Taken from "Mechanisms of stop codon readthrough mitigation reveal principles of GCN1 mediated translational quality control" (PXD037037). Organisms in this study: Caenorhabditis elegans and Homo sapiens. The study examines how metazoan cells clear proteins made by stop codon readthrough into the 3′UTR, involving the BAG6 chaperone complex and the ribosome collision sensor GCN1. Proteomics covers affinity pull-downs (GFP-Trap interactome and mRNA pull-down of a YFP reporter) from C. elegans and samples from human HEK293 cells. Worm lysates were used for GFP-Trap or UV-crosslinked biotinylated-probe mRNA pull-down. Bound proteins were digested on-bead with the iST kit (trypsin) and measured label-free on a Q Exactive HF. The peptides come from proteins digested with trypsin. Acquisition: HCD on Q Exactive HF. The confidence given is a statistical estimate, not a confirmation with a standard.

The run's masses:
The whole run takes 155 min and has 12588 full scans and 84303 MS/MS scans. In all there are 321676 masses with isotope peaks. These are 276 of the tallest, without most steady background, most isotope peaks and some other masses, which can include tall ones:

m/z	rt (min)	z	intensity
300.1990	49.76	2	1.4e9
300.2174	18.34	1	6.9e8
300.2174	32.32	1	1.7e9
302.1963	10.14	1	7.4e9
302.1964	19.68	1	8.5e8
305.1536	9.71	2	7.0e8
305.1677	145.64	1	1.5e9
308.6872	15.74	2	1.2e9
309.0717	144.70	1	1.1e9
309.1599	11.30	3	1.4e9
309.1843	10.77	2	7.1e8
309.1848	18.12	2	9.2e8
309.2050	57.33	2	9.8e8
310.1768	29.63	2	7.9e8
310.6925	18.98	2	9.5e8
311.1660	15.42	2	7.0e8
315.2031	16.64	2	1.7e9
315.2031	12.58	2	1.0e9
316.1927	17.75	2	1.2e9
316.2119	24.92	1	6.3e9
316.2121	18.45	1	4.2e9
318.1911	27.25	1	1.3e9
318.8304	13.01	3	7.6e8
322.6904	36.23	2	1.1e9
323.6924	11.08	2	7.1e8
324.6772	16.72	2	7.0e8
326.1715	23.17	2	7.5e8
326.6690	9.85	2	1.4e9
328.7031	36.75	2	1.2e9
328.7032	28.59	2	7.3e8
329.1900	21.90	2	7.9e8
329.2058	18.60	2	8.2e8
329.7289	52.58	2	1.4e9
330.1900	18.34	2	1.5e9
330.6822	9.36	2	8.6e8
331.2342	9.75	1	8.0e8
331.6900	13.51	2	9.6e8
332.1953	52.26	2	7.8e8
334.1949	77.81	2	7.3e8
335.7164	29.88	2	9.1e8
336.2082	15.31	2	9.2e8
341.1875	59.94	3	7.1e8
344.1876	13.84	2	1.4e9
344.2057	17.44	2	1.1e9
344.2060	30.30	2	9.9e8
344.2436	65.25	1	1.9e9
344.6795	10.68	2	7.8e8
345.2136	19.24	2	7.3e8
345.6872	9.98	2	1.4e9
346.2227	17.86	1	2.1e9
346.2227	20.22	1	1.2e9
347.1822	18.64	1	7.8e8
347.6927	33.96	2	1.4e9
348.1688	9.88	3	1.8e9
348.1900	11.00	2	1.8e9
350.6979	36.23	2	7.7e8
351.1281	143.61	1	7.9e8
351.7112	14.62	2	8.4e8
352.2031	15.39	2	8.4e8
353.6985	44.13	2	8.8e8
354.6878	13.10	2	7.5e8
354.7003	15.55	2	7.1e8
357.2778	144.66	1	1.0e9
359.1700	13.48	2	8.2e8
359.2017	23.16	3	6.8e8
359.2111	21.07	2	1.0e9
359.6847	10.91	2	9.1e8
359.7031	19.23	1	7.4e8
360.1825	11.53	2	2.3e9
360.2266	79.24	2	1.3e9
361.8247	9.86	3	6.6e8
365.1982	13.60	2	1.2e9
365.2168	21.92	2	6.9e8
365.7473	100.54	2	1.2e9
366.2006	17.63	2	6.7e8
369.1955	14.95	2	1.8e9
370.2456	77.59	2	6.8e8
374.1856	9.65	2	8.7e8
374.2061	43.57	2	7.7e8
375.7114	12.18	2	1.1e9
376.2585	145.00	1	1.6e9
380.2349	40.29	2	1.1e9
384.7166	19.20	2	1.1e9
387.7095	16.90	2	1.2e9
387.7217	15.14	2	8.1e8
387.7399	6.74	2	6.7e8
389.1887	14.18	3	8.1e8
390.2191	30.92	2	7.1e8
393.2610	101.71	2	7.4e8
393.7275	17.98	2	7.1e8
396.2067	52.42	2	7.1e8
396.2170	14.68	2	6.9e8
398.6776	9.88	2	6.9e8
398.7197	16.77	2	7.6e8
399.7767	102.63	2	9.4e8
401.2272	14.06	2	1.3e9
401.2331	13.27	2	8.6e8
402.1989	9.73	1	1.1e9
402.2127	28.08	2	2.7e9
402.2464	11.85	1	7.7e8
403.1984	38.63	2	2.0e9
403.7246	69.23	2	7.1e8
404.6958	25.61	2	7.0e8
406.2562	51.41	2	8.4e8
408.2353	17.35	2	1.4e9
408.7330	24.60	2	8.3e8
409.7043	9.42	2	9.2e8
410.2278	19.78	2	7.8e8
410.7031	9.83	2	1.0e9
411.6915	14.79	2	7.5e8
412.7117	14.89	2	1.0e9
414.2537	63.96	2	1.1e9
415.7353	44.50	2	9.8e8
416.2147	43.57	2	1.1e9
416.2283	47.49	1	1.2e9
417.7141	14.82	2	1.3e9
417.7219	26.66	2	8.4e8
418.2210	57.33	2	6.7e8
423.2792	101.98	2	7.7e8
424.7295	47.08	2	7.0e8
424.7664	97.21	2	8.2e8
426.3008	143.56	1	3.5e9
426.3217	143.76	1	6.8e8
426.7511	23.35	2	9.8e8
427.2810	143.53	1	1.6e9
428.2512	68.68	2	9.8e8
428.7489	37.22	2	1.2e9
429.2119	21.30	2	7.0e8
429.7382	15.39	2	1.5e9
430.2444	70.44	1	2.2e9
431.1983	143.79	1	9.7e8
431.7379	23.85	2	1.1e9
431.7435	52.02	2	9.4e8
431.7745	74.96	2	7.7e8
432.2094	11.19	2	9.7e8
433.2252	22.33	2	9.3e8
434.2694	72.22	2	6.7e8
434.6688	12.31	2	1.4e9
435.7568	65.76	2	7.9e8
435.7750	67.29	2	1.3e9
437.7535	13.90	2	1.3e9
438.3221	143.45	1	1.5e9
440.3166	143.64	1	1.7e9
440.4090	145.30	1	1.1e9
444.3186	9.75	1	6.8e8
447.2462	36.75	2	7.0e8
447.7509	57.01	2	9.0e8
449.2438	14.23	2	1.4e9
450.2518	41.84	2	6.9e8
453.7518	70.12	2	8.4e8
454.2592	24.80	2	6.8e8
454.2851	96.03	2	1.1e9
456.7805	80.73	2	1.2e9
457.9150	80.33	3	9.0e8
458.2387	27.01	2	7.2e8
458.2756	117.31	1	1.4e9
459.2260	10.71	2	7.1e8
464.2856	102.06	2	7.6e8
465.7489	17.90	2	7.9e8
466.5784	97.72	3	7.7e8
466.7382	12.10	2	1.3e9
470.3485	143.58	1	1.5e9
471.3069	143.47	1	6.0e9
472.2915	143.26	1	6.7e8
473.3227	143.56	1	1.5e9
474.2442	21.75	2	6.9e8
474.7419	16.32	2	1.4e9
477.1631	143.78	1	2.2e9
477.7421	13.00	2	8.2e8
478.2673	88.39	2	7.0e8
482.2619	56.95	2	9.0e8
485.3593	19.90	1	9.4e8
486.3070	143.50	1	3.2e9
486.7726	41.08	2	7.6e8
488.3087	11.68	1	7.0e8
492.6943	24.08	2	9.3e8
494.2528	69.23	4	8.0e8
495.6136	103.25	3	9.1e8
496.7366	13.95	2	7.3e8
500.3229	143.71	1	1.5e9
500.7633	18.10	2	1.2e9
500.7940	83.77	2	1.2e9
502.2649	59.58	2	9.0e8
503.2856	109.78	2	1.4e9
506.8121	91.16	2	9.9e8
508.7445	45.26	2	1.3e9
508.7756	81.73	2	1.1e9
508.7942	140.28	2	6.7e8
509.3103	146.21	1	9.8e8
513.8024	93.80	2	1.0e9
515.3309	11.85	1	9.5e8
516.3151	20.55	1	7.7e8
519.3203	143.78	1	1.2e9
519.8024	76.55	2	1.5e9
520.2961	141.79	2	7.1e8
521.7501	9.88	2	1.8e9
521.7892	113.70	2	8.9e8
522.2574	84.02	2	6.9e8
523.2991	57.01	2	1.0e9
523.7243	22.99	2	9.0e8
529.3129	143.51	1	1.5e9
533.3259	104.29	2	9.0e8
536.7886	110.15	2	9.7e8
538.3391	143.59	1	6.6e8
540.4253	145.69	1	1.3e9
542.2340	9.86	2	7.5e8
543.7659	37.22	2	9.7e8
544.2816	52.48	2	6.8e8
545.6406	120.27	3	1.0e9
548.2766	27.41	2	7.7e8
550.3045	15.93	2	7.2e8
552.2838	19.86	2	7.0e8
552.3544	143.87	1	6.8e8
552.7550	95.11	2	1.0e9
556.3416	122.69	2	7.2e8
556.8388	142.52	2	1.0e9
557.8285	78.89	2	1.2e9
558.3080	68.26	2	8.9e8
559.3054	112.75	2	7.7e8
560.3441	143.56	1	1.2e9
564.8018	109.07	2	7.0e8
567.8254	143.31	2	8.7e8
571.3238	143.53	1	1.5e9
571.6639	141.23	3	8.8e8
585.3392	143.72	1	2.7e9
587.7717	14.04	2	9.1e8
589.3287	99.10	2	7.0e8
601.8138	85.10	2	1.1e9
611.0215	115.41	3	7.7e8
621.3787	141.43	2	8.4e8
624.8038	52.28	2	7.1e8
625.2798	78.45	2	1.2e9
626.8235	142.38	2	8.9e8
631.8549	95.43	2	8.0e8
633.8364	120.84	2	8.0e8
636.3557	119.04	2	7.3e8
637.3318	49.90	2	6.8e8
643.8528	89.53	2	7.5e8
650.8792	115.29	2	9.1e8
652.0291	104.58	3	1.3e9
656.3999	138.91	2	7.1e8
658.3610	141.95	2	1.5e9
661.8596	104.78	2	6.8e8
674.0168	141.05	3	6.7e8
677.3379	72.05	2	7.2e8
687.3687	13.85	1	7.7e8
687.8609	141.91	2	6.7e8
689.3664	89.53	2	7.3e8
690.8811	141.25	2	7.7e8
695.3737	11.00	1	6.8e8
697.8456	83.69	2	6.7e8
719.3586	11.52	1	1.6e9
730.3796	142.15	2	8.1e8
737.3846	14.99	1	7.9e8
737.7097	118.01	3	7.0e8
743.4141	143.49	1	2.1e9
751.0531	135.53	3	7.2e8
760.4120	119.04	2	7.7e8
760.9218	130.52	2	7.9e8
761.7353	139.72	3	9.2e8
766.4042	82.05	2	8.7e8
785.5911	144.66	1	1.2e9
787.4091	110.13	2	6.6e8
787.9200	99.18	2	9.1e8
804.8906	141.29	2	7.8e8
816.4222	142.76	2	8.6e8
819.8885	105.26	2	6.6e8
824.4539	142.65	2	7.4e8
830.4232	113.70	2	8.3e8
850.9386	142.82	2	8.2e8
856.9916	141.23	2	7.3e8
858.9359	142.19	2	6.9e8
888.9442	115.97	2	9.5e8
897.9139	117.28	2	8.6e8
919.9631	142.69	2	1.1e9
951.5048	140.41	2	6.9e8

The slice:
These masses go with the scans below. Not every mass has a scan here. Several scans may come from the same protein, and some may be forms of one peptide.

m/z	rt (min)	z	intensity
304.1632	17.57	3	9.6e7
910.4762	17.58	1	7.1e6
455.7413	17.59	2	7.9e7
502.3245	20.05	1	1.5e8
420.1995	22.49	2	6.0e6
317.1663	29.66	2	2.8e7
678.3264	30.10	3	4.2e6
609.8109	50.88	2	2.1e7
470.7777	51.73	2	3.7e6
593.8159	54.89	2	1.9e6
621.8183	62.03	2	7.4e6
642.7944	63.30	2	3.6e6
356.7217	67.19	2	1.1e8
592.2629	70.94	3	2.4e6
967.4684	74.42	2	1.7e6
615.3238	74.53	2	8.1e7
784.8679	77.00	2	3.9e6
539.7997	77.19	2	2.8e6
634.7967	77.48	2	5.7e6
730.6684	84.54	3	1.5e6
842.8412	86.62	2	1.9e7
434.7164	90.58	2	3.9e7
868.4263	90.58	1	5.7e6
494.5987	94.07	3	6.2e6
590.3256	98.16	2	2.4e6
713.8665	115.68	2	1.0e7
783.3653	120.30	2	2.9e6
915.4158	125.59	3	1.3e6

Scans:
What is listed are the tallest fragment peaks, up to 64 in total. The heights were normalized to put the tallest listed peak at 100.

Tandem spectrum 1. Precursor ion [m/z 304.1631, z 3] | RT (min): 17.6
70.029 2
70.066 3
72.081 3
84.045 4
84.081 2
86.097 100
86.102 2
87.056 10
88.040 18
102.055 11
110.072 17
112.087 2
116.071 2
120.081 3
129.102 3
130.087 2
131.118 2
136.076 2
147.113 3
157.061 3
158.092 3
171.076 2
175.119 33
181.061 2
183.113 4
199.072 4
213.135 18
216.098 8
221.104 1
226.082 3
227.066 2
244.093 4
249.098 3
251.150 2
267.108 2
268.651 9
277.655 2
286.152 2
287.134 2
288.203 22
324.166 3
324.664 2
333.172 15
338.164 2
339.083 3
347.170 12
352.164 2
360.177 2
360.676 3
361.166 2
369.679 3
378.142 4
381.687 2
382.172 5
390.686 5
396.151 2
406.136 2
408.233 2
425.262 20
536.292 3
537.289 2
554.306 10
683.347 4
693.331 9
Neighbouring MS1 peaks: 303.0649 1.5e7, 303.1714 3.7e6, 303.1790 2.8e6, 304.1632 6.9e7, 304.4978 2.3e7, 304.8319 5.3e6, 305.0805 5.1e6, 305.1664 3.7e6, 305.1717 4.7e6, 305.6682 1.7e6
Labelled peaks: {"84.045": "imm. E-H2O", "86.097": "imm. L/I", "87.056": "imm. N", "102.055": "imm. E", "110.072": "imm. H", "112.087": "imm. R-NH3", "158.092": "y_1-NH3", "175.119": "y_1", "213.135": "y_3++", "216.098": "internal NE-CO", "226.082": "internal NE-H2O", "244.093": "internal NE", "249.098": "internal EH-H2O", "251.150": "internal HL", "267.108": "internal EH", "268.651": "y_4-H2O++", "277.655": "y_4++", "288.203": "y_2", "333.172": "y_5-H2O++", "378.142": "internal EEH-H2O", "390.686": "y_6-NH3++", "396.151": "internal EEH", "408.233": "y_3-NH3", "425.262": "y_3", "536.292": "y_4-H2O", "554.306": "y_4", "683.347": "y_5"}
Call: LNEEHLR - 0.98
Source protein: Myosin regulatory light chain (mlc-4, Q09510)

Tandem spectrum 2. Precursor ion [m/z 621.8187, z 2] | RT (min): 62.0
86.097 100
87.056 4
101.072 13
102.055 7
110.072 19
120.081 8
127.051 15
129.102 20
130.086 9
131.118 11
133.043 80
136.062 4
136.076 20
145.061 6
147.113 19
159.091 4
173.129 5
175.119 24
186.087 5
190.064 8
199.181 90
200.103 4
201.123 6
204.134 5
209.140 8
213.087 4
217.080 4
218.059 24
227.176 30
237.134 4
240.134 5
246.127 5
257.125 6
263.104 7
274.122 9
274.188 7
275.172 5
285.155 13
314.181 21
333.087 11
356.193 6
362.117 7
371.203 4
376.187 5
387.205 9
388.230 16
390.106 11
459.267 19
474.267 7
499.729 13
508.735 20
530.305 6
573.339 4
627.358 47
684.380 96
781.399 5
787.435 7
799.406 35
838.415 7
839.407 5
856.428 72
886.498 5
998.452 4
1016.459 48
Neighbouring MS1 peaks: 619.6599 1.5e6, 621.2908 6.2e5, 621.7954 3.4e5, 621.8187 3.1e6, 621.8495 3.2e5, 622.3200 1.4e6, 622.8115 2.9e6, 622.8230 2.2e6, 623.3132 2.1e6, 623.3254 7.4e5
Labelled peaks: {"86.097": "imm. L/I", "87.056": "imm. N", "133.043": "imm. C(cam)", "175.119": "y_1", "186.087": "internal AN", "190.064": "internal C(+57.02)G-CO", "199.181": "a_2", "218.059": "internal C(+57.02)G", "227.176": "b_2", "240.134": "internal PAA", "246.127": "internal LC(+57.02)-CO", "257.125": "internal AAN", "274.122": "internal LC(+57.02)", "274.188": "y_2", "285.155": "internal ANV", "314.181": "y_6++", "333.087": "internal C(+57.02)GN(+0.98)", "356.193": "internal AANV", "371.203": "y_3-NH3", "387.205": "b_3", "388.230": "y_3", "390.106": "internal C(+57.02)GN(+0.98)G", "459.267": "y_4", "508.735": "y_10++", "530.305": "y_5", "627.358": "y_6", "684.380": "y_7", "799.406": "y_8", "839.407": "y_9-NH3", "856.428": "y_9", "1016.459": "y_10"}
Call: LLC(+57.02)GN(+0.98)GPAANVR - 0.99
Source protein: Transthyretin-like protein 46 (ttr-46, Q22285)

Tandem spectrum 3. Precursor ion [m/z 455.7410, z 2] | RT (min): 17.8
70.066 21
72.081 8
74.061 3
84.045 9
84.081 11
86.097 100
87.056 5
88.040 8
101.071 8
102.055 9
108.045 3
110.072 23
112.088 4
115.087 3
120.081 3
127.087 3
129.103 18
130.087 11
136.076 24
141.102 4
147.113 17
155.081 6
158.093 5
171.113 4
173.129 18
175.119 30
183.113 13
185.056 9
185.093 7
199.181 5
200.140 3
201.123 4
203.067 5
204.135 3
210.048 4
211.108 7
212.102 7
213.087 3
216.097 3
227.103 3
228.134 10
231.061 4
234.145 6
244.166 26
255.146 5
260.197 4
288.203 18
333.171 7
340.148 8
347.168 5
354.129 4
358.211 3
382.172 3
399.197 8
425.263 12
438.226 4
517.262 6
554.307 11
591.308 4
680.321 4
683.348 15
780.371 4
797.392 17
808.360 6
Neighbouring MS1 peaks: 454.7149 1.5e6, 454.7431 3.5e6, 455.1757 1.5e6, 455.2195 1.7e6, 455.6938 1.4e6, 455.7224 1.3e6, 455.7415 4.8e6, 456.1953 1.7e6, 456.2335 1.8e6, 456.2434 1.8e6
The same neutral mass as scan 1, at another charge and at about the same time. Shared peaks include that scan's y_1, y_2, y_3, y_4 and y_5.
Labelled peaks: {"84.045": "imm. E-H2O", "86.097": "imm. L/I", "87.056": "imm. N", "102.055": "imm. E", "110.072": "imm. H", "112.088": "imm. R-NH3", "158.093": "y_1-NH3", "175.119": "y_1", "200.140": "a_2", "211.108": "b_2-NH3", "228.134": "b_2", "288.203": "y_2", "333.171": "y_5-H2O++", "340.148": "b_3-NH3", "399.197": "y_6++", "425.263": "y_3", "554.307": "y_4", "683.348": "y_5", "780.371": "y_6-NH3", "797.392": "y_6"}
Call: LNEEHLR - 0.99
Source protein: Myosin regulatory light chain (mlc-4, Q09510)

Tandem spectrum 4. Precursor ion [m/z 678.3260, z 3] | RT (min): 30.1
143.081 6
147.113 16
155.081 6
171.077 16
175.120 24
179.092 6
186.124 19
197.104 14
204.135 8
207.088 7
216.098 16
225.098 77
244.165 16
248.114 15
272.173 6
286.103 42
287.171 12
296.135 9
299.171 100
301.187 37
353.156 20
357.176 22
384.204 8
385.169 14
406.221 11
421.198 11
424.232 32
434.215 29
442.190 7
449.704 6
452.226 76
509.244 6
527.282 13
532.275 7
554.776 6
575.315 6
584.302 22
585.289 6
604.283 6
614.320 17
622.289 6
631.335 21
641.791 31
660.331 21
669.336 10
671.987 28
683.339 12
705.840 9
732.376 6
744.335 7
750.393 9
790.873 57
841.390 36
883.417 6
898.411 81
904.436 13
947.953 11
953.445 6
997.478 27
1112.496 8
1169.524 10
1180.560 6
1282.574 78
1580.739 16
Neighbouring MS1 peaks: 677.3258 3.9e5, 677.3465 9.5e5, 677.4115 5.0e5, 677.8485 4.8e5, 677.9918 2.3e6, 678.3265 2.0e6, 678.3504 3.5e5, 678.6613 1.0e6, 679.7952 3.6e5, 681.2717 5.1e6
Labelled peaks: -
Call: no reliable match

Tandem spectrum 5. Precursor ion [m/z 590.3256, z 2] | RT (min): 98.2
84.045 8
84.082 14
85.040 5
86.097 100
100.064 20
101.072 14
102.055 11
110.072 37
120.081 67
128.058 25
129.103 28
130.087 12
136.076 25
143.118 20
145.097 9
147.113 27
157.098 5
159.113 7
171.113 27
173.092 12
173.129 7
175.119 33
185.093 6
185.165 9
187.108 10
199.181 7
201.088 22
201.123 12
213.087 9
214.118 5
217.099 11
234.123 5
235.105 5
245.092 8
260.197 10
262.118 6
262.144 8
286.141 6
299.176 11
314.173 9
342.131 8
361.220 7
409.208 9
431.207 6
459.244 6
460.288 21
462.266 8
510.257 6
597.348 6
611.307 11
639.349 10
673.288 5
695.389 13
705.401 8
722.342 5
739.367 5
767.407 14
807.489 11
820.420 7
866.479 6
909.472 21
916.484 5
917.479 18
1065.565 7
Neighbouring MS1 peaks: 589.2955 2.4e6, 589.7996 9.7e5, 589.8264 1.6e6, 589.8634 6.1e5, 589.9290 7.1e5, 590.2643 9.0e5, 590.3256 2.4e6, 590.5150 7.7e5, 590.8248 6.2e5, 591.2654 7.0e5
Labelled peaks: {"84.045": "imm. E-H2O", "86.097": "imm. L/I", "101.072": "imm. Q", "102.055": "imm. E", "136.076": "imm. Y", "173.092": "a_2", "175.119": "y_1", "201.088": "b_2", "314.173": "b_3", "639.349": "y_5", "767.407": "y_6", "866.479": "y_7"}
Call: AELVQYITSR - 0.98
Source protein: Serine/threonine-protein phosphatase 6 regulatory subunit (saps-1, B2D6K9)

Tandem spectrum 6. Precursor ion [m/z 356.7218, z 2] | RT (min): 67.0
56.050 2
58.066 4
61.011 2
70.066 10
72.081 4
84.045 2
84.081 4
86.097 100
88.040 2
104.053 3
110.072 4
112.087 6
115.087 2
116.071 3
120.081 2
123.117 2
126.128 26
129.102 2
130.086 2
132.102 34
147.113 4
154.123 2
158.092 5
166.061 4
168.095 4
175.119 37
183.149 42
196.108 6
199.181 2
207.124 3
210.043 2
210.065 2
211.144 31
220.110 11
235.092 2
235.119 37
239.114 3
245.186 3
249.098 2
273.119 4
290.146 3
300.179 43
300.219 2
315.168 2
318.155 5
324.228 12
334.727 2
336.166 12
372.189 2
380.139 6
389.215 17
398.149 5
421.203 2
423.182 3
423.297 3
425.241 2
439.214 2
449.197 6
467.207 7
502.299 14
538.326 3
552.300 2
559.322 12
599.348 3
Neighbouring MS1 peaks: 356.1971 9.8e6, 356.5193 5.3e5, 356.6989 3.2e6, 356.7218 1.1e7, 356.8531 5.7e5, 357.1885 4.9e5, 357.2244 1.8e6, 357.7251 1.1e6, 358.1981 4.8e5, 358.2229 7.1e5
Labelled peaks: -
Call: unknown

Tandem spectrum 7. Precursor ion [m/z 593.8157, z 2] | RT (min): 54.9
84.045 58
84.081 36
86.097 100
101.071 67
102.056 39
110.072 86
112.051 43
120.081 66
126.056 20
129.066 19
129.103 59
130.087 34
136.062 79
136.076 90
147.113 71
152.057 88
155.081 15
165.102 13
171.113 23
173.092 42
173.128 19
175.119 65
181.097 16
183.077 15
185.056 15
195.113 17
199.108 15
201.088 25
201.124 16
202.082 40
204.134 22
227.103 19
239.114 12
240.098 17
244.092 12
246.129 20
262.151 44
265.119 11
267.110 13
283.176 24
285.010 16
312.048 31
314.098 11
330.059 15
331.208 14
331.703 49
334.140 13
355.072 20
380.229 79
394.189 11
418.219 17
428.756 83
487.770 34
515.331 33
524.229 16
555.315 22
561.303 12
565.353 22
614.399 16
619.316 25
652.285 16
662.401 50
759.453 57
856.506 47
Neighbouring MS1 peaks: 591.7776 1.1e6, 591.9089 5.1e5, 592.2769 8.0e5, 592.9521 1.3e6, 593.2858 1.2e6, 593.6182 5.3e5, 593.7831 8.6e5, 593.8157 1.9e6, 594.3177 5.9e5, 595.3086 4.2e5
Labelled peaks: {"84.045": "imm. E-H2O", "102.056": "imm. E", "175.119": "y_1", "185.056": "b_2-NH3", "202.082": "b_2", "283.176": "y_5++", "314.098": "b_3-NH3", "331.703": "y_6++", "380.229": "y_7++", "428.756": "y_8++", "662.401": "y_6", "759.453": "y_7", "856.506": "y_8"}
Call: SNEPPPPPVPR - 0.99
Source protein: RING-type E3 ubiquitin transferase (znf-598, A0A5K1ICF1)

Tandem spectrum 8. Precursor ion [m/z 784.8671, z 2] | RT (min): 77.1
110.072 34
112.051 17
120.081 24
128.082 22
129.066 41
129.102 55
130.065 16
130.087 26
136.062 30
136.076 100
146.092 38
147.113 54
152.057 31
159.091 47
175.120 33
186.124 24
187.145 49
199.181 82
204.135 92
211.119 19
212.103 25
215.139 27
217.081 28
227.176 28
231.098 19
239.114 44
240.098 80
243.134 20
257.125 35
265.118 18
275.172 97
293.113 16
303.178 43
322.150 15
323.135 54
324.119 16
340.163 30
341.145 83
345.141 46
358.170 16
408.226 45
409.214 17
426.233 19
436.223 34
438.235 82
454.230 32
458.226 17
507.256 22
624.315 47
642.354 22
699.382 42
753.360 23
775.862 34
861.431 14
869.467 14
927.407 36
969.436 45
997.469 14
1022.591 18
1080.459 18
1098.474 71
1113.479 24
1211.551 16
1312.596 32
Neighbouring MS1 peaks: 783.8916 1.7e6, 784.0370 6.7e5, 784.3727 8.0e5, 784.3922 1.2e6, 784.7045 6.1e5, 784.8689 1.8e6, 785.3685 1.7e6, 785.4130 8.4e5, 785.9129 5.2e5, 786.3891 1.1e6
Labelled peaks: {"129.066": "internal AG", "129.102": "y_1-H2O", "130.087": "y_1-NH3", "136.076": "imm. Y", "147.113": "y_1", "159.091": "imm. W", "186.124": "y_2-H2O", "187.145": "internal TI-CO", "204.135": "y_2", "215.139": "internal TI", "217.081": "internal ES", "239.114": "b_2-H2O", "240.098": "b_2-NH3", "243.134": "internal IE", "257.125": "b_2", "275.172": "y_3", "340.163": "b_3-H2O", "341.145": "b_3-NH3", "358.170": "b_3", "438.235": "y_4", "454.230": "b_4-NH3", "624.315": "y_5", "753.360": "y_6", "775.862": "precursor-H2O++", "927.407": "b_8-H2O", "969.436": "y_8", "1080.459": "y_9-H2O", "1098.474": "y_9", "1113.479": "b_9-H2O", "1211.551": "y_10", "1312.596": "y_11"}
Call: QQTIESEEWYAGK - 0.99
Source protein: Tyrosine protein-kinase src-1 (src-1, G5EE56)

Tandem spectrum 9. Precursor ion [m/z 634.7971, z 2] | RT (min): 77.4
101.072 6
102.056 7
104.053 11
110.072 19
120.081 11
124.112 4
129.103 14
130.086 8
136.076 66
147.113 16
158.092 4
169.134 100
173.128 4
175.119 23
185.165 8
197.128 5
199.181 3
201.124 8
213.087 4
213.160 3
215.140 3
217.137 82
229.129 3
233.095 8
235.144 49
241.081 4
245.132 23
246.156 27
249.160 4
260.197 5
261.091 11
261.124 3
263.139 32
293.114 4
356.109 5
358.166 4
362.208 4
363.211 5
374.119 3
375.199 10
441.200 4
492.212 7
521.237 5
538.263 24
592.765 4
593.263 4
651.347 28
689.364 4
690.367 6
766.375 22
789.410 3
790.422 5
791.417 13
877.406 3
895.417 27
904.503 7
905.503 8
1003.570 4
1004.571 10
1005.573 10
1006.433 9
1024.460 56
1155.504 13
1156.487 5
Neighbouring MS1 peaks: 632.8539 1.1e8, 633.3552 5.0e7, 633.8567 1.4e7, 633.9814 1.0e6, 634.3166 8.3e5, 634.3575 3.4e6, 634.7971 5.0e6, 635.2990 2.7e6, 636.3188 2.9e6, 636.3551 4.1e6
Labelled peaks: {"102.056": "imm. E", "104.053": "imm. M", "136.076": "imm. Y", "158.092": "y_1-NH3", "175.119": "y_1", "217.137": "a_2", "229.129": "y_2-NH3", "233.095": "internal ME-CO", "245.132": "b_2", "246.156": "y_2", "261.091": "internal ME", "293.114": "internal YE", "356.109": "internal EED-H2O", "374.119": "internal EED", "375.199": "y_3", "521.237": "y_4-NH3", "538.263": "y_4", "651.347": "y_5", "766.375": "y_6", "877.406": "y_7-H2O", "895.417": "y_7", "1024.460": "y_8", "1155.504": "y_9"}
Call: LMEEDIYEAR - 0.99
Source protein: Tyrosine protein-kinase src-1 (src-1, G5EE56)

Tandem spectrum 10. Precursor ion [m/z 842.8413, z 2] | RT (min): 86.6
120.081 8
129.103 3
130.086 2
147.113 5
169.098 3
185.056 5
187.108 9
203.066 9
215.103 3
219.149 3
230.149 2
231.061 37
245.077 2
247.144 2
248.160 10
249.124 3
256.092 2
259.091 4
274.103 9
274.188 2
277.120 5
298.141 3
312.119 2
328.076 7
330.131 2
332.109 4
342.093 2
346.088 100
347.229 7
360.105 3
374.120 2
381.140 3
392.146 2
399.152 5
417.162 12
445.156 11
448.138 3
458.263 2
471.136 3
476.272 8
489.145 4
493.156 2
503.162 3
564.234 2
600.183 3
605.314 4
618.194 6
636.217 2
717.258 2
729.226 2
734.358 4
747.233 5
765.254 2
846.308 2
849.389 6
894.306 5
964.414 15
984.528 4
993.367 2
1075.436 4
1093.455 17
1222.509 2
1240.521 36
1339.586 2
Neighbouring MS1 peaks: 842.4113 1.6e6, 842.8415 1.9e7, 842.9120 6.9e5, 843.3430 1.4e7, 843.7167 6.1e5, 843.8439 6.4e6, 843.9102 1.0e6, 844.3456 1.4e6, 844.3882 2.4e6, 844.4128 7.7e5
Labelled peaks: -
Call: unknown

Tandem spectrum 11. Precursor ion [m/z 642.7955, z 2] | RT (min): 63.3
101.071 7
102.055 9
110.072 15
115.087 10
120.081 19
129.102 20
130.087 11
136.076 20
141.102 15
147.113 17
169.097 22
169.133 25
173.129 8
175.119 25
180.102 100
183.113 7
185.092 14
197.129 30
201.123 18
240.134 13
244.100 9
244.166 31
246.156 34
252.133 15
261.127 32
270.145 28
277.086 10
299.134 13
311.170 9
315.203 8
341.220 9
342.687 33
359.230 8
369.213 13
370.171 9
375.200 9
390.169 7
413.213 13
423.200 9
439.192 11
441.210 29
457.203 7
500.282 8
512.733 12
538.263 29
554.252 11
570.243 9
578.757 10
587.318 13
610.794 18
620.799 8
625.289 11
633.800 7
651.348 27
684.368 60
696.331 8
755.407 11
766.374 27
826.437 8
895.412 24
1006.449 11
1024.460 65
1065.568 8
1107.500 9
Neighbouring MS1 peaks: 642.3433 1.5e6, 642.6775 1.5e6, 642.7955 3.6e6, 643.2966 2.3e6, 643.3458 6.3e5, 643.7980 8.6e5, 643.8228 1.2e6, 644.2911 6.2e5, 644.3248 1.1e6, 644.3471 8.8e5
Relative to scan 9, the neutral mass is about 16.00 Da heavier. Shared peaks include scan 9's y_1, y_2, y_3, y_4, y_5, y_6, y_7 and y_8. Moved by the same mass: scan 9's b_2 to 261.127.
Labelled peaks: {"102.055": "imm. E", "136.076": "imm. Y", "175.119": "y_1", "197.129": "b_2-CH4SO", "246.156": "y_2", "261.127": "b_2", "375.200": "y_3", "390.169": "b_3", "512.733": "y_8++", "538.263": "y_4", "570.243": "b_5-CH4SO", "610.794": "precursor-CH4SO++", "651.348": "y_5", "766.374": "y_6", "895.412": "y_7", "1006.449": "y_8-H2O", "1024.460": "y_8", "1107.500": "y_9-CH4SO"}
Call: LM(+15.99)EEDIYEAR - 0.99
Source protein: Tyrosine protein-kinase src-1 (src-1, G5EE56)

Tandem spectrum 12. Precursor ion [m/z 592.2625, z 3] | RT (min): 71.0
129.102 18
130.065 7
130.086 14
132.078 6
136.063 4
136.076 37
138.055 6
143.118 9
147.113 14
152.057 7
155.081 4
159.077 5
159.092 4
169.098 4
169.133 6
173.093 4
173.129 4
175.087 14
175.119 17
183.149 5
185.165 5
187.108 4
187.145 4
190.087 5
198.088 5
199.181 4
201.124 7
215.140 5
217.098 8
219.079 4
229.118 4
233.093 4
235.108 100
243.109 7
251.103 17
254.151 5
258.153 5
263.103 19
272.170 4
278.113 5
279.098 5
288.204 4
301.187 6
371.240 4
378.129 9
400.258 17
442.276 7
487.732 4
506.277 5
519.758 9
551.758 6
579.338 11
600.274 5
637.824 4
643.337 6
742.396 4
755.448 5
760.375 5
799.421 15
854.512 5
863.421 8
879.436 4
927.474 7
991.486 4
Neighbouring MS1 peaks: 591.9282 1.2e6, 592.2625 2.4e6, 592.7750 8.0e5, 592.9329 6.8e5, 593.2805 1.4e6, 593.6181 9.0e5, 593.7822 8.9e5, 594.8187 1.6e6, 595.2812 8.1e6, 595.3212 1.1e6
Labelled peaks: {"136.076": "imm. Y", "175.119": "y_1", "235.108": "a_2", "263.103": "b_2", "371.240": "y_3-CH4SO", "378.129": "b_3", "442.276": "y_4-CH4SO", "487.732": "y_8-NH3++", "506.277": "y_4", "551.758": "y_9-NH3++", "579.338": "y_5-CH4SO", "643.337": "y_5", "742.396": "y_6-CH4SO", "799.421": "y_7-CH4SO", "863.421": "y_7", "991.486": "y_8"}
Call: DFDYNQQGYHAIM(+15.99)R at M+1 - 0.98
Source protein: Piwi-like protein ergo-1 (ergo-1, O61931)

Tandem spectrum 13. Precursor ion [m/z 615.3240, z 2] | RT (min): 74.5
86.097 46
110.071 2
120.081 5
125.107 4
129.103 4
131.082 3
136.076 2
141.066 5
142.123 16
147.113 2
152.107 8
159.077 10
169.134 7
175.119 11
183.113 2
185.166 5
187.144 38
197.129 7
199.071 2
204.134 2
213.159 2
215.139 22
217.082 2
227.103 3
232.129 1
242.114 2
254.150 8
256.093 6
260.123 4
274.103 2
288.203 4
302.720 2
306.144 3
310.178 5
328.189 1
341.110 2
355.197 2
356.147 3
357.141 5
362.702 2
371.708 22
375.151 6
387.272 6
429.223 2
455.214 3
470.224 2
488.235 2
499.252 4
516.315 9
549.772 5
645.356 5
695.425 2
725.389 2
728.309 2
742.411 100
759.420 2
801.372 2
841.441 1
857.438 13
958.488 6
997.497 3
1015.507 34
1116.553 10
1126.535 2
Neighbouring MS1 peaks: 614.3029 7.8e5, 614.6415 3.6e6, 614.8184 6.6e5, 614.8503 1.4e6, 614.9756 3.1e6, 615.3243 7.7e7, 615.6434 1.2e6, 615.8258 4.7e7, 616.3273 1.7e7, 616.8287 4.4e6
Labelled peaks: {"86.097": "imm. L/I", "131.082": "internal TG-CO", "141.066": "internal TG-H2O", "159.077": "internal TG", "175.119": "y_1", "185.166": "internal VI-CO", "187.144": "a_2", "197.129": "b_2-H2O", "199.071": "internal TD-H2O", "213.159": "internal VI", "215.139": "b_2", "217.082": "internal TD", "227.103": "internal PE", "242.114": "internal TGT-H2O", "254.150": "b_3-H2O", "256.093": "internal GTD-H2O", "260.123": "internal TGT", "274.103": "internal GTD", "288.203": "y_2", "355.197": "b_4-H2O", "356.147": "internal PEE", "362.702": "y_6-H2O++", "371.708": "y_6++", "375.151": "internal TGTD", "387.272": "y_3", "429.223": "y_7++", "455.214": "internal PEEV", "470.224": "b_5-H2O", "488.235": "b_5", "499.252": "y_9-H2O++", "516.315": "y_4", "549.772": "y_10-H2O++", "645.356": "y_5", "725.389": "y_6-NH3", "742.411": "y_6", "857.438": "y_7", "958.488": "y_8", "997.497": "y_9-H2O", "1015.507": "y_9", "1116.553": "y_10"}
Call: LTGTDPEEVIR - 0.99
Source protein: Myosin regulatory light chain (mlc-4, Q09510)

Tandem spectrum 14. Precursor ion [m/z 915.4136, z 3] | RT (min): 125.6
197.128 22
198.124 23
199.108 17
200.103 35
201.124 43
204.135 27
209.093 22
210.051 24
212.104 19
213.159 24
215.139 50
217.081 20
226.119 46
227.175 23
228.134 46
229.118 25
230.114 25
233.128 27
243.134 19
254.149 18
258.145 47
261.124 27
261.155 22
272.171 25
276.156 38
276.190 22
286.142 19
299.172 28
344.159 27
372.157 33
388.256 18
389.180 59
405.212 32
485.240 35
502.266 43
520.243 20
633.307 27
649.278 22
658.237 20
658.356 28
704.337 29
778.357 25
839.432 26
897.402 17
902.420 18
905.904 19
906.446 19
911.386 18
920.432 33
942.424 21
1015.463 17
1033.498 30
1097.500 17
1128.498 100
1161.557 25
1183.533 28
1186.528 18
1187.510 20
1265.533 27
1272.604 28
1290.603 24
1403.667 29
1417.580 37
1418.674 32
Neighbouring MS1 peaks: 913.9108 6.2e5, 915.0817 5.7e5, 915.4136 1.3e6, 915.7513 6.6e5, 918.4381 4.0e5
Labelled peaks: {"197.128": "b_2-H2O", "204.135": "y_2", "215.139": "b_2", "254.149": "b_3-H2O", "405.212": "y_4", "520.243": "y_5", "649.278": "y_6", "911.386": "y_8", "942.424": "b_9", "1015.463": "y_17++", "1128.498": "y_19++", "1417.580": "y_12"}
Call: LTGTDPEEVIRN(+0.98)AFQC(+57.02)FDEDNSGK at M+1 - 0.60; alternatively LTGTDPEEVIRNAFQ(+0.98)C(+57.02)FDEDNSGK at M+1 - 0.10
Source protein: Myosin regulatory light chain (mlc-4, Q09510), if the peptide is right

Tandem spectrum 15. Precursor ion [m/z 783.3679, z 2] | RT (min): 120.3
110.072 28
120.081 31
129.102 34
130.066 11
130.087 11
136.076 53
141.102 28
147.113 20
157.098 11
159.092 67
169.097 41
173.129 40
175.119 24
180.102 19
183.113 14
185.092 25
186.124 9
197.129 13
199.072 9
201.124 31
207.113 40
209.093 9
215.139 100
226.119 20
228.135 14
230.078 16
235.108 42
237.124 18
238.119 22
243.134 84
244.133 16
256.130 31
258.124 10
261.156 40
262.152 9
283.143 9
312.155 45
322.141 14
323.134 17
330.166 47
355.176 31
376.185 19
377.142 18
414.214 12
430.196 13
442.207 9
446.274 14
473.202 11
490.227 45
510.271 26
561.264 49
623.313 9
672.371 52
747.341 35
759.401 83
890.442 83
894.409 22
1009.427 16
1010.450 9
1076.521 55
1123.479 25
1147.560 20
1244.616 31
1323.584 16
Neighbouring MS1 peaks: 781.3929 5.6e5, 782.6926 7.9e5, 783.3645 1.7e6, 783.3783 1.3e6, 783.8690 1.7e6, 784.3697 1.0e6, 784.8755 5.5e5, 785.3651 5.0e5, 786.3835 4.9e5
Labelled peaks: {"120.081": "imm. F", "129.102": "y_1-H2O", "130.087": "y_1-NH3", "147.113": "y_1", "159.092": "imm. W", "173.129": "internal SL-CO", "183.113": "internal SL-H2O", "201.124": "internal SL", "215.139": "a_2", "228.135": "internal LN", "230.078": "internal ND", "243.134": "b_2", "244.133": "y_2-NH3", "258.124": "internal WA", "261.156": "y_2", "312.155": "b_3-H2O", "330.166": "b_3", "376.185": "y_3", "430.196": "internal SLND", "473.202": "y_4-NH3", "490.227": "y_4", "561.264": "y_5", "747.341": "y_6", "894.409": "y_7", "1009.427": "y_8", "1123.479": "y_9", "1323.584": "y_11"}
Call: LESLNDFWANDNK - 0.99
Source protein: Protein phosphatase 1 regulatory subunit SDS22 homolog (sds-22, P45969)

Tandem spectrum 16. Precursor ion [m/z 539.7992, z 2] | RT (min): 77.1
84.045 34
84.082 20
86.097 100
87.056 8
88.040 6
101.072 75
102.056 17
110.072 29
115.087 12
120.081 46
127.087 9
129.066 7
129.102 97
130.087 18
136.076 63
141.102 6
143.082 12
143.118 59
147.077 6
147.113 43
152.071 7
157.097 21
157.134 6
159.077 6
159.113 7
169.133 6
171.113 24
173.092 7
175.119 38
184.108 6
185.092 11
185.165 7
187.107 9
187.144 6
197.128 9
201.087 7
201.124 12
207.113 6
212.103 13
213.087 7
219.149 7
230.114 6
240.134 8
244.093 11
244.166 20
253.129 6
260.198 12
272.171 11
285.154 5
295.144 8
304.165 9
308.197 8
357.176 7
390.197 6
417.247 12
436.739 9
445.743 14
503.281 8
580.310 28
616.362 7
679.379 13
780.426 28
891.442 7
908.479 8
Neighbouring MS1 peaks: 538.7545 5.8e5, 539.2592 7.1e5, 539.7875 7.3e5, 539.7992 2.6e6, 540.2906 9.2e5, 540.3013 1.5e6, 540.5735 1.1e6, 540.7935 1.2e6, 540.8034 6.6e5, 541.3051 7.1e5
Labelled peaks: {"84.045": "imm. E-H2O", "86.097": "imm. L/I", "101.072": "imm. Q", "102.056": "imm. E", "136.076": "imm. Y", "143.118": "a_2", "171.113": "b_2", "175.119": "y_1", "304.165": "y_2", "417.247": "y_3", "445.743": "y_7-H2O++", "580.310": "y_4", "679.379": "y_5", "780.426": "y_6", "908.479": "y_7"}
Call: GLQTVYLER - 0.99
Source protein: Protein phosphatase 1 regulatory subunit SDS22 homolog (sds-22, P45969)

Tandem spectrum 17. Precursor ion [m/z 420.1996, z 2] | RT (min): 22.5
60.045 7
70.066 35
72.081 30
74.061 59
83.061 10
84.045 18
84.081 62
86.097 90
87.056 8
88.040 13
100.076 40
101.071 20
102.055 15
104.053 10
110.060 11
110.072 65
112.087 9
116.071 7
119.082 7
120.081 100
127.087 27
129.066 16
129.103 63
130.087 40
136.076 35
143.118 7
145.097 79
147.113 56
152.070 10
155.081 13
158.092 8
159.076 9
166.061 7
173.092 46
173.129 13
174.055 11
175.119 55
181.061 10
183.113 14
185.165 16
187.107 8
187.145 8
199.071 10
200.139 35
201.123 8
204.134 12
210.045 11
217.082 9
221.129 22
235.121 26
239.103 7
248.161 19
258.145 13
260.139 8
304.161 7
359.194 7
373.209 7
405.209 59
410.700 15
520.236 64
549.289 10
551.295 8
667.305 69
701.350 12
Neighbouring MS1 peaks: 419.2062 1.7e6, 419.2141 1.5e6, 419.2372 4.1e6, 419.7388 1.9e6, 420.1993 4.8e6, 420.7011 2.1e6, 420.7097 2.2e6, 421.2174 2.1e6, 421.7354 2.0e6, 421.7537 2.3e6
Labelled peaks: {"74.061": "imm. T", "84.045": "imm. E-H2O", "88.040": "imm. D", "102.055": "imm. E", "112.087": "imm. R-NH3", "120.081": "imm. F", "145.097": "a_2", "155.081": "b_2-H2O", "158.092": "y_1-NH3", "173.092": "b_2", "175.119": "y_1", "304.161": "y_2", "405.209": "y_3", "520.236": "y_4", "667.305": "y_5"}
Call: ATFDTER - 0.95
Source protein: Acyl-coenzyme A oxidase (acox-1.6, Q93839)

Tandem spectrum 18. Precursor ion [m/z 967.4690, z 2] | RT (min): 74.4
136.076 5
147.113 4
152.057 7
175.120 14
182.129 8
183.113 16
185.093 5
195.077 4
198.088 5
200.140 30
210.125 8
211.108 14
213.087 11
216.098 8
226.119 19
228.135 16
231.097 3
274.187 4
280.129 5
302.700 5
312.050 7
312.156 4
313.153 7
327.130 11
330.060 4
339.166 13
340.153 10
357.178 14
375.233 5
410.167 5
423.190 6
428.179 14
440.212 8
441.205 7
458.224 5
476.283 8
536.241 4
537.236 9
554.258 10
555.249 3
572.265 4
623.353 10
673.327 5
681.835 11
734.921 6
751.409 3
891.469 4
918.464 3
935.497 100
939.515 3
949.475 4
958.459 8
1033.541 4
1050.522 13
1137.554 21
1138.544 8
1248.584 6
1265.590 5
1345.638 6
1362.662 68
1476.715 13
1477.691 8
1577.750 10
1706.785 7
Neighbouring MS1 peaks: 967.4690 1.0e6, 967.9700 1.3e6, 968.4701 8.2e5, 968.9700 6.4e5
Labelled peaks: {"175.120": "y_1", "185.093": "internal PS", "198.088": "internal TN-H2O", "200.140": "a_2", "210.125": "b_2-H2O", "211.108": "b_2-NH3", "213.087": "internal DP", "216.098": "internal TN", "226.119": "internal PQ", "228.135": "b_2", "231.097": "internal ET", "274.187": "y_2", "313.153": "internal TNP", "339.166": "b_3-H2O", "340.153": "b_3-NH3", "357.178": "b_3", "375.233": "y_3", "428.179": "internal PQSD", "440.212": "b_4-H2O", "441.205": "b_4-NH3", "458.224": "b_4", "476.283": "y_4", "554.258": "b_5-H2O", "555.249": "b_5-NH3", "572.265": "b_5", "623.353": "y_5", "673.327": "y_12-NH3++", "681.835": "y_12++", "751.409": "y_6", "918.464": "y_8-NH3", "935.497": "y_8", "958.459": "precursor-H2O++", "1050.522": "y_9", "1137.554": "y_10", "1248.584": "y_11-NH3", "1265.590": "y_11", "1345.638": "y_12-NH3", "1362.662": "y_12", "1476.715": "y_13", "1577.750": "y_14", "1706.785": "y_15"}
Call: QVETNPQSDPSQFTTVR - 0.99
Source protein: RING-type E3 ubiquitin transferase (znf-598, A0A5K1ICF1)

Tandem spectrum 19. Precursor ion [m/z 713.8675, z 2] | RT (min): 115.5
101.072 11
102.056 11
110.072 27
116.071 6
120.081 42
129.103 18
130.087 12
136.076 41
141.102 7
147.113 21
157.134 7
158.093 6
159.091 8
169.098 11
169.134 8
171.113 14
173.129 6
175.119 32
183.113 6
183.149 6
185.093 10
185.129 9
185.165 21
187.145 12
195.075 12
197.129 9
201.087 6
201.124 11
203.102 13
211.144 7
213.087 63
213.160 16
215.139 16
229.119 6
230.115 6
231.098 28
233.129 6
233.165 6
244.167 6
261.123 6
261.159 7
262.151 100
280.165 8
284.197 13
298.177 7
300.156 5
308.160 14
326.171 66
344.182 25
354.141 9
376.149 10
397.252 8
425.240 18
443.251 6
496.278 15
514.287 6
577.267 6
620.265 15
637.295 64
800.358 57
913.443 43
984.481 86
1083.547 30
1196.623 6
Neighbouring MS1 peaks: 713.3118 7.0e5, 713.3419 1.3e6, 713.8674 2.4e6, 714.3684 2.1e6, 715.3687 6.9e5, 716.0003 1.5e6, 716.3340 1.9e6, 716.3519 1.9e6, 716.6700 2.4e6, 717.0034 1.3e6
Labelled peaks: {"102.056": "a_1", "136.076": "imm. Y", "157.134": "internal AL-CO", "158.093": "y_1-NH3", "171.113": "internal VA", "175.119": "y_1", "185.129": "internal AL", "185.165": "internal LV-CO", "187.145": "internal TL-CO", "197.129": "internal TL-H2O", "203.102": "a_2", "213.087": "b_2-H2O", "213.160": "internal LV", "215.139": "internal TL", "231.098": "b_2", "233.129": "internal YP-CO", "261.123": "internal YP", "262.151": "y_2", "284.197": "internal LVA", "326.171": "b_3-H2O", "344.182": "b_3", "376.149": "internal PYD", "425.240": "b_4-H2O", "443.251": "b_4", "496.278": "b_5-H2O", "514.287": "b_5", "620.265": "y_5-NH3", "637.295": "y_5", "800.358": "y_6", "913.443": "y_7", "984.481": "y_8", "1083.547": "y_9", "1196.623": "y_10"}
Call: ETLVALYPYDSR - 0.99
Source protein: Tyrosine protein-kinase src-1 (src-1, G5EE56)

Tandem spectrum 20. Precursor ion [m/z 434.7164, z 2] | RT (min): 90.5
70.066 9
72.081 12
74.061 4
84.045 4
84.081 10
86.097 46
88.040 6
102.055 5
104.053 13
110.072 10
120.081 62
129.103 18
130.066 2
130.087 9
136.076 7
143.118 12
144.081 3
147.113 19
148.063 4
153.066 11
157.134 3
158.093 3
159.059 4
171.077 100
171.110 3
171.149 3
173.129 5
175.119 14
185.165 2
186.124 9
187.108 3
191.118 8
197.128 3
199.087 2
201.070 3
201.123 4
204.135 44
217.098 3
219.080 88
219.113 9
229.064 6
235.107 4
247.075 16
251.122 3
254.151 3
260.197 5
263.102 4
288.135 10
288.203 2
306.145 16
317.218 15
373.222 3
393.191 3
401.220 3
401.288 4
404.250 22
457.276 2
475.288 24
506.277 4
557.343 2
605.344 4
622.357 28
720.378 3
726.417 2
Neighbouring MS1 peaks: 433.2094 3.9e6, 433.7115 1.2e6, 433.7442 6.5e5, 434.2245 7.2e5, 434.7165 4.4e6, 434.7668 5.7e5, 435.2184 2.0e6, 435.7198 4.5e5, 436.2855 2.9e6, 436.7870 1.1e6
Labelled peaks: {"84.081": "imm. K-NH3", "86.097": "imm. L/I", "88.040": "a_1", "104.053": "imm. M", "120.081": "imm. F", "129.103": "y_1-H2O", "130.087": "y_1-NH3", "147.113": "y_1", "173.129": "internal SL-CO", "186.124": "y_2-H2O", "187.108": "y_2-NH3", "191.118": "internal FA-CO", "201.123": "internal SL", "204.135": "y_2", "219.080": "a_2", "219.113": "internal FA", "229.064": "b_2-H2O", "247.075": "b_2", "288.135": "internal FAS-H2O", "306.145": "internal FAS", "317.218": "y_3", "404.250": "y_4", "457.276": "y_5-H2O", "475.288": "y_5", "622.357": "y_6"}
Call: DMFASLGK - 0.99
Source protein: Myosin regulatory light chain (mlc-4, Q09510)

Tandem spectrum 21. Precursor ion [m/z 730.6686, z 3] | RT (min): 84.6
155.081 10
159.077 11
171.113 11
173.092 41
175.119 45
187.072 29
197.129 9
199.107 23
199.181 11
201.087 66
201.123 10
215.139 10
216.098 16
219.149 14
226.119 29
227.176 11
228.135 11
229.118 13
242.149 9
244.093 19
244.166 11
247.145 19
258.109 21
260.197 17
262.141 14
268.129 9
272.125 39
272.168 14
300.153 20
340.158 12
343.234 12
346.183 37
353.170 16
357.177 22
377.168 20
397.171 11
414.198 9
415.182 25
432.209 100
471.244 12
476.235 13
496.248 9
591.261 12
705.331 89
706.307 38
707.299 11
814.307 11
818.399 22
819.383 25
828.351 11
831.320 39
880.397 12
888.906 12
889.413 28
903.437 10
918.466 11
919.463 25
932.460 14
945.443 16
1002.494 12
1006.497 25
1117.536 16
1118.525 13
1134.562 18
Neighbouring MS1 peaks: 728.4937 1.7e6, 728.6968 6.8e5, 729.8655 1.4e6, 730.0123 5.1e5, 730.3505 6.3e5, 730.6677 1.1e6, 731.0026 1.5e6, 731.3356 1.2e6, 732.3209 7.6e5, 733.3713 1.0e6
Labelled peaks: {"175.119": "y_1", "340.158": "b_3", "346.183": "y_3", "353.170": "y_6++", "591.261": "y_5-NH3", "705.331": "y_6", "814.307": "b_7-NH3", "831.320": "b_7", "919.463": "y_8", "1006.497": "y_9", "1117.536": "y_10-NH3", "1134.562": "y_10"}
Call: TTHFDDNPQQSTLPFDGNR - 0.99
Source protein: SCP domain-containing protein (C04C11.1, Q17625)

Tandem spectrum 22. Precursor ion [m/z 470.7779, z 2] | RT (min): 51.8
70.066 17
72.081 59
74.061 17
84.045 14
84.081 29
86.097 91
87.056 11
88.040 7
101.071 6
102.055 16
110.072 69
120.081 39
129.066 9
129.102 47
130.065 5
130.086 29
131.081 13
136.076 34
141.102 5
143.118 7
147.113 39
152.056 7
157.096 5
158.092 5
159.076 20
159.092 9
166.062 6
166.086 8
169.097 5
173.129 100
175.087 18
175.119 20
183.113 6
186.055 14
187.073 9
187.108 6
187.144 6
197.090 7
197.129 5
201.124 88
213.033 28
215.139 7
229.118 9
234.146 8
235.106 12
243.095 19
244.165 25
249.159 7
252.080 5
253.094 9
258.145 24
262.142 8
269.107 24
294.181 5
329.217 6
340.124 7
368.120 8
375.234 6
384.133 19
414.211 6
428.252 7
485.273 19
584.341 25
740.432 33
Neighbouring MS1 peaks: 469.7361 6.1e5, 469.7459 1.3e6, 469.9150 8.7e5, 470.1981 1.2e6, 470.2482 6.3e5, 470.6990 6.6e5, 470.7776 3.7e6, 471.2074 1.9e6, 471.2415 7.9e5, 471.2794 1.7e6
Labelled peaks: {"70.066": "imm. P", "72.081": "imm. V", "84.081": "imm. K-NH3", "86.097": "imm. L/I", "129.102": "y_1-H2O", "130.086": "y_1-NH3", "147.113": "y_1", "157.096": "internal GV", "173.129": "a_2", "183.113": "b_2-H2O", "201.124": "b_2", "244.165": "y_2", "258.145": "b_3", "428.252": "y_4", "485.273": "y_5", "584.341": "y_6", "740.432": "y_8"}
Call: SLGVVGPSPK - 0.99
Source protein: Piwi-like protein ergo-1 (ergo-1, O61931)

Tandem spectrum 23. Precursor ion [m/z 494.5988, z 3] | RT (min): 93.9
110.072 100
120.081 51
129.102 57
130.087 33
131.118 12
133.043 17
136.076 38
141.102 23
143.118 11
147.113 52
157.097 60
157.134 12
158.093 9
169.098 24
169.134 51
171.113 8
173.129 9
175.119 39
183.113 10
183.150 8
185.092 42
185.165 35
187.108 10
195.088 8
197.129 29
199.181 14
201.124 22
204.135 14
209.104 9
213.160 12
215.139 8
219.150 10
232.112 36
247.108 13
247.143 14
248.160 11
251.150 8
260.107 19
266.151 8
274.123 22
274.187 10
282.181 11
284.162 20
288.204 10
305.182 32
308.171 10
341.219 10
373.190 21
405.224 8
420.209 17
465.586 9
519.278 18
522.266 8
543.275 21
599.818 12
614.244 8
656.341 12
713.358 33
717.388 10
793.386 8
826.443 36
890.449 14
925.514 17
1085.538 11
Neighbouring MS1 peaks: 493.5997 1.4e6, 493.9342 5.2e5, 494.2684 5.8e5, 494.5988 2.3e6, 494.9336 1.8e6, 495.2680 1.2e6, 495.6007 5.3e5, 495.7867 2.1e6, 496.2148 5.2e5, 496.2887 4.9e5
Labelled peaks: {"110.072": "imm. H", "129.102": "y_1-H2O", "130.087": "y_1-NH3", "133.043": "imm. C(cam)", "143.118": "internal LG-CO", "147.113": "y_1", "157.097": "a_2", "169.134": "internal PV-CO", "171.113": "internal LG", "185.092": "b_2", "185.165": "internal VI-CO", "187.108": "y_2-NH3", "195.088": "internal GH", "197.129": "internal PV", "204.135": "y_2", "213.160": "internal VI", "232.112": "internal C(+57.02)V-CO", "260.107": "internal C(+57.02)V", "266.151": "b_3-H2O", "274.123": "internal IC(+57.02)", "284.162": "b_3", "305.182": "y_3", "308.171": "internal LGH", "373.190": "internal VIC(+57.02)", "420.209": "y_4", "465.586": "y_13+++", "519.278": "y_5", "543.275": "y_10++", "599.818": "y_11++", "656.341": "b_6", "713.358": "y_7", "826.443": "b_8", "925.514": "y_9", "1085.538": "y_10"}
Call: SPVIC(+57.02)VLGHVDTGK - 0.99
Source protein: Eukaryotic translation initiation factor 5B (iffb-1, G5EGT7)

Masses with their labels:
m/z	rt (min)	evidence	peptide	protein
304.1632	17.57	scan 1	LNEEHLR	mlc-4
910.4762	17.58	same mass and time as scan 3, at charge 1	LNEEHLR	mlc-4
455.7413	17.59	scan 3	LNEEHLR	mlc-4
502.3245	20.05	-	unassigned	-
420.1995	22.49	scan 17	ATFDTER	acox-1.6
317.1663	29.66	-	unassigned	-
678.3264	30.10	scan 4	unassigned	-
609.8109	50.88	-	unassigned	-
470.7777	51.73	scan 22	SLGVVGPSPK	ergo-1
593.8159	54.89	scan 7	SNEPPPPPVPR	znf-598
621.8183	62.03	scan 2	LLC(+57.02)GN(+0.98)GPAANVR	ttr-46
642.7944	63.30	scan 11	LM(+15.99)EEDIYEAR	src-1
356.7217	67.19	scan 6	unassigned	-
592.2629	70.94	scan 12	DFDYNQQGYHAIM(+15.99)R at M+1	ergo-1
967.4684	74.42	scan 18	QVETNPQSDPSQFTTVR	znf-598
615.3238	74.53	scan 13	LTGTDPEEVIR	mlc-4
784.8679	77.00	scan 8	QQTIESEEWYAGK	src-1
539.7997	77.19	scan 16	GLQTVYLER	sds-22
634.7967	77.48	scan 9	LMEEDIYEAR	src-1
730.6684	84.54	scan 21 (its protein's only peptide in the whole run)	TTHFDDNPQQSTLPFDGNR	C04C11.1 (rests on one peptide)
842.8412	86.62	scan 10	unassigned	-
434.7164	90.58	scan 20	DMFASLGK	mlc-4
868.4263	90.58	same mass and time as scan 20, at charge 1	DMFASLGK	mlc-4
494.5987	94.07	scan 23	SPVIC(+57.02)VLGHVDTGK	iffb-1
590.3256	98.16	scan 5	AELVQYITSR	saps-1
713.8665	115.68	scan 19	ETLVALYPYDSR	src-1
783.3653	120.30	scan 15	LESLNDFWANDNK	sds-22
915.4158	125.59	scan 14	LTGTDPEEVIRN(+0.98)AFQC(+57.02)FDEDNSGK at M+1 (uncertain)	mlc-4, if the peptide is right

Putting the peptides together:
- Scans 1, 3, 13 and 20: 3 peptides of Myosin regulatory light chain (mlc-4, Q09510). These scans cover residues 54-61, 94-104 and 118-124 of its 172 residues. Scan 14 may belong here too.
- Scans 7 and 18: 2 peptides of RING-type E3 ubiquitin transferase (znf-598, A0A5K1ICF1). These scans cover residues 370-380 and 389-405 of its 927 residues.
- Scans 8, 9, 11 and 19: 3 peptides of Tyrosine protein-kinase src-1 (src-1, G5EE56). These scans cover residues 74-85, 130-142 and 410-419 of its 533 residues.
- Scans 12 and 22: 2 peptides of Piwi-like protein ergo-1 (ergo-1, O61931). These scans cover residues 677-690 and 795-804 of its 1121 residues.
- Scans 15 and 16: 2 peptides of Protein phosphatase 1 regulatory subunit SDS22 homolog (sds-22, P45969). These scans cover residues 256-268 and 283-291 of its 326 residues.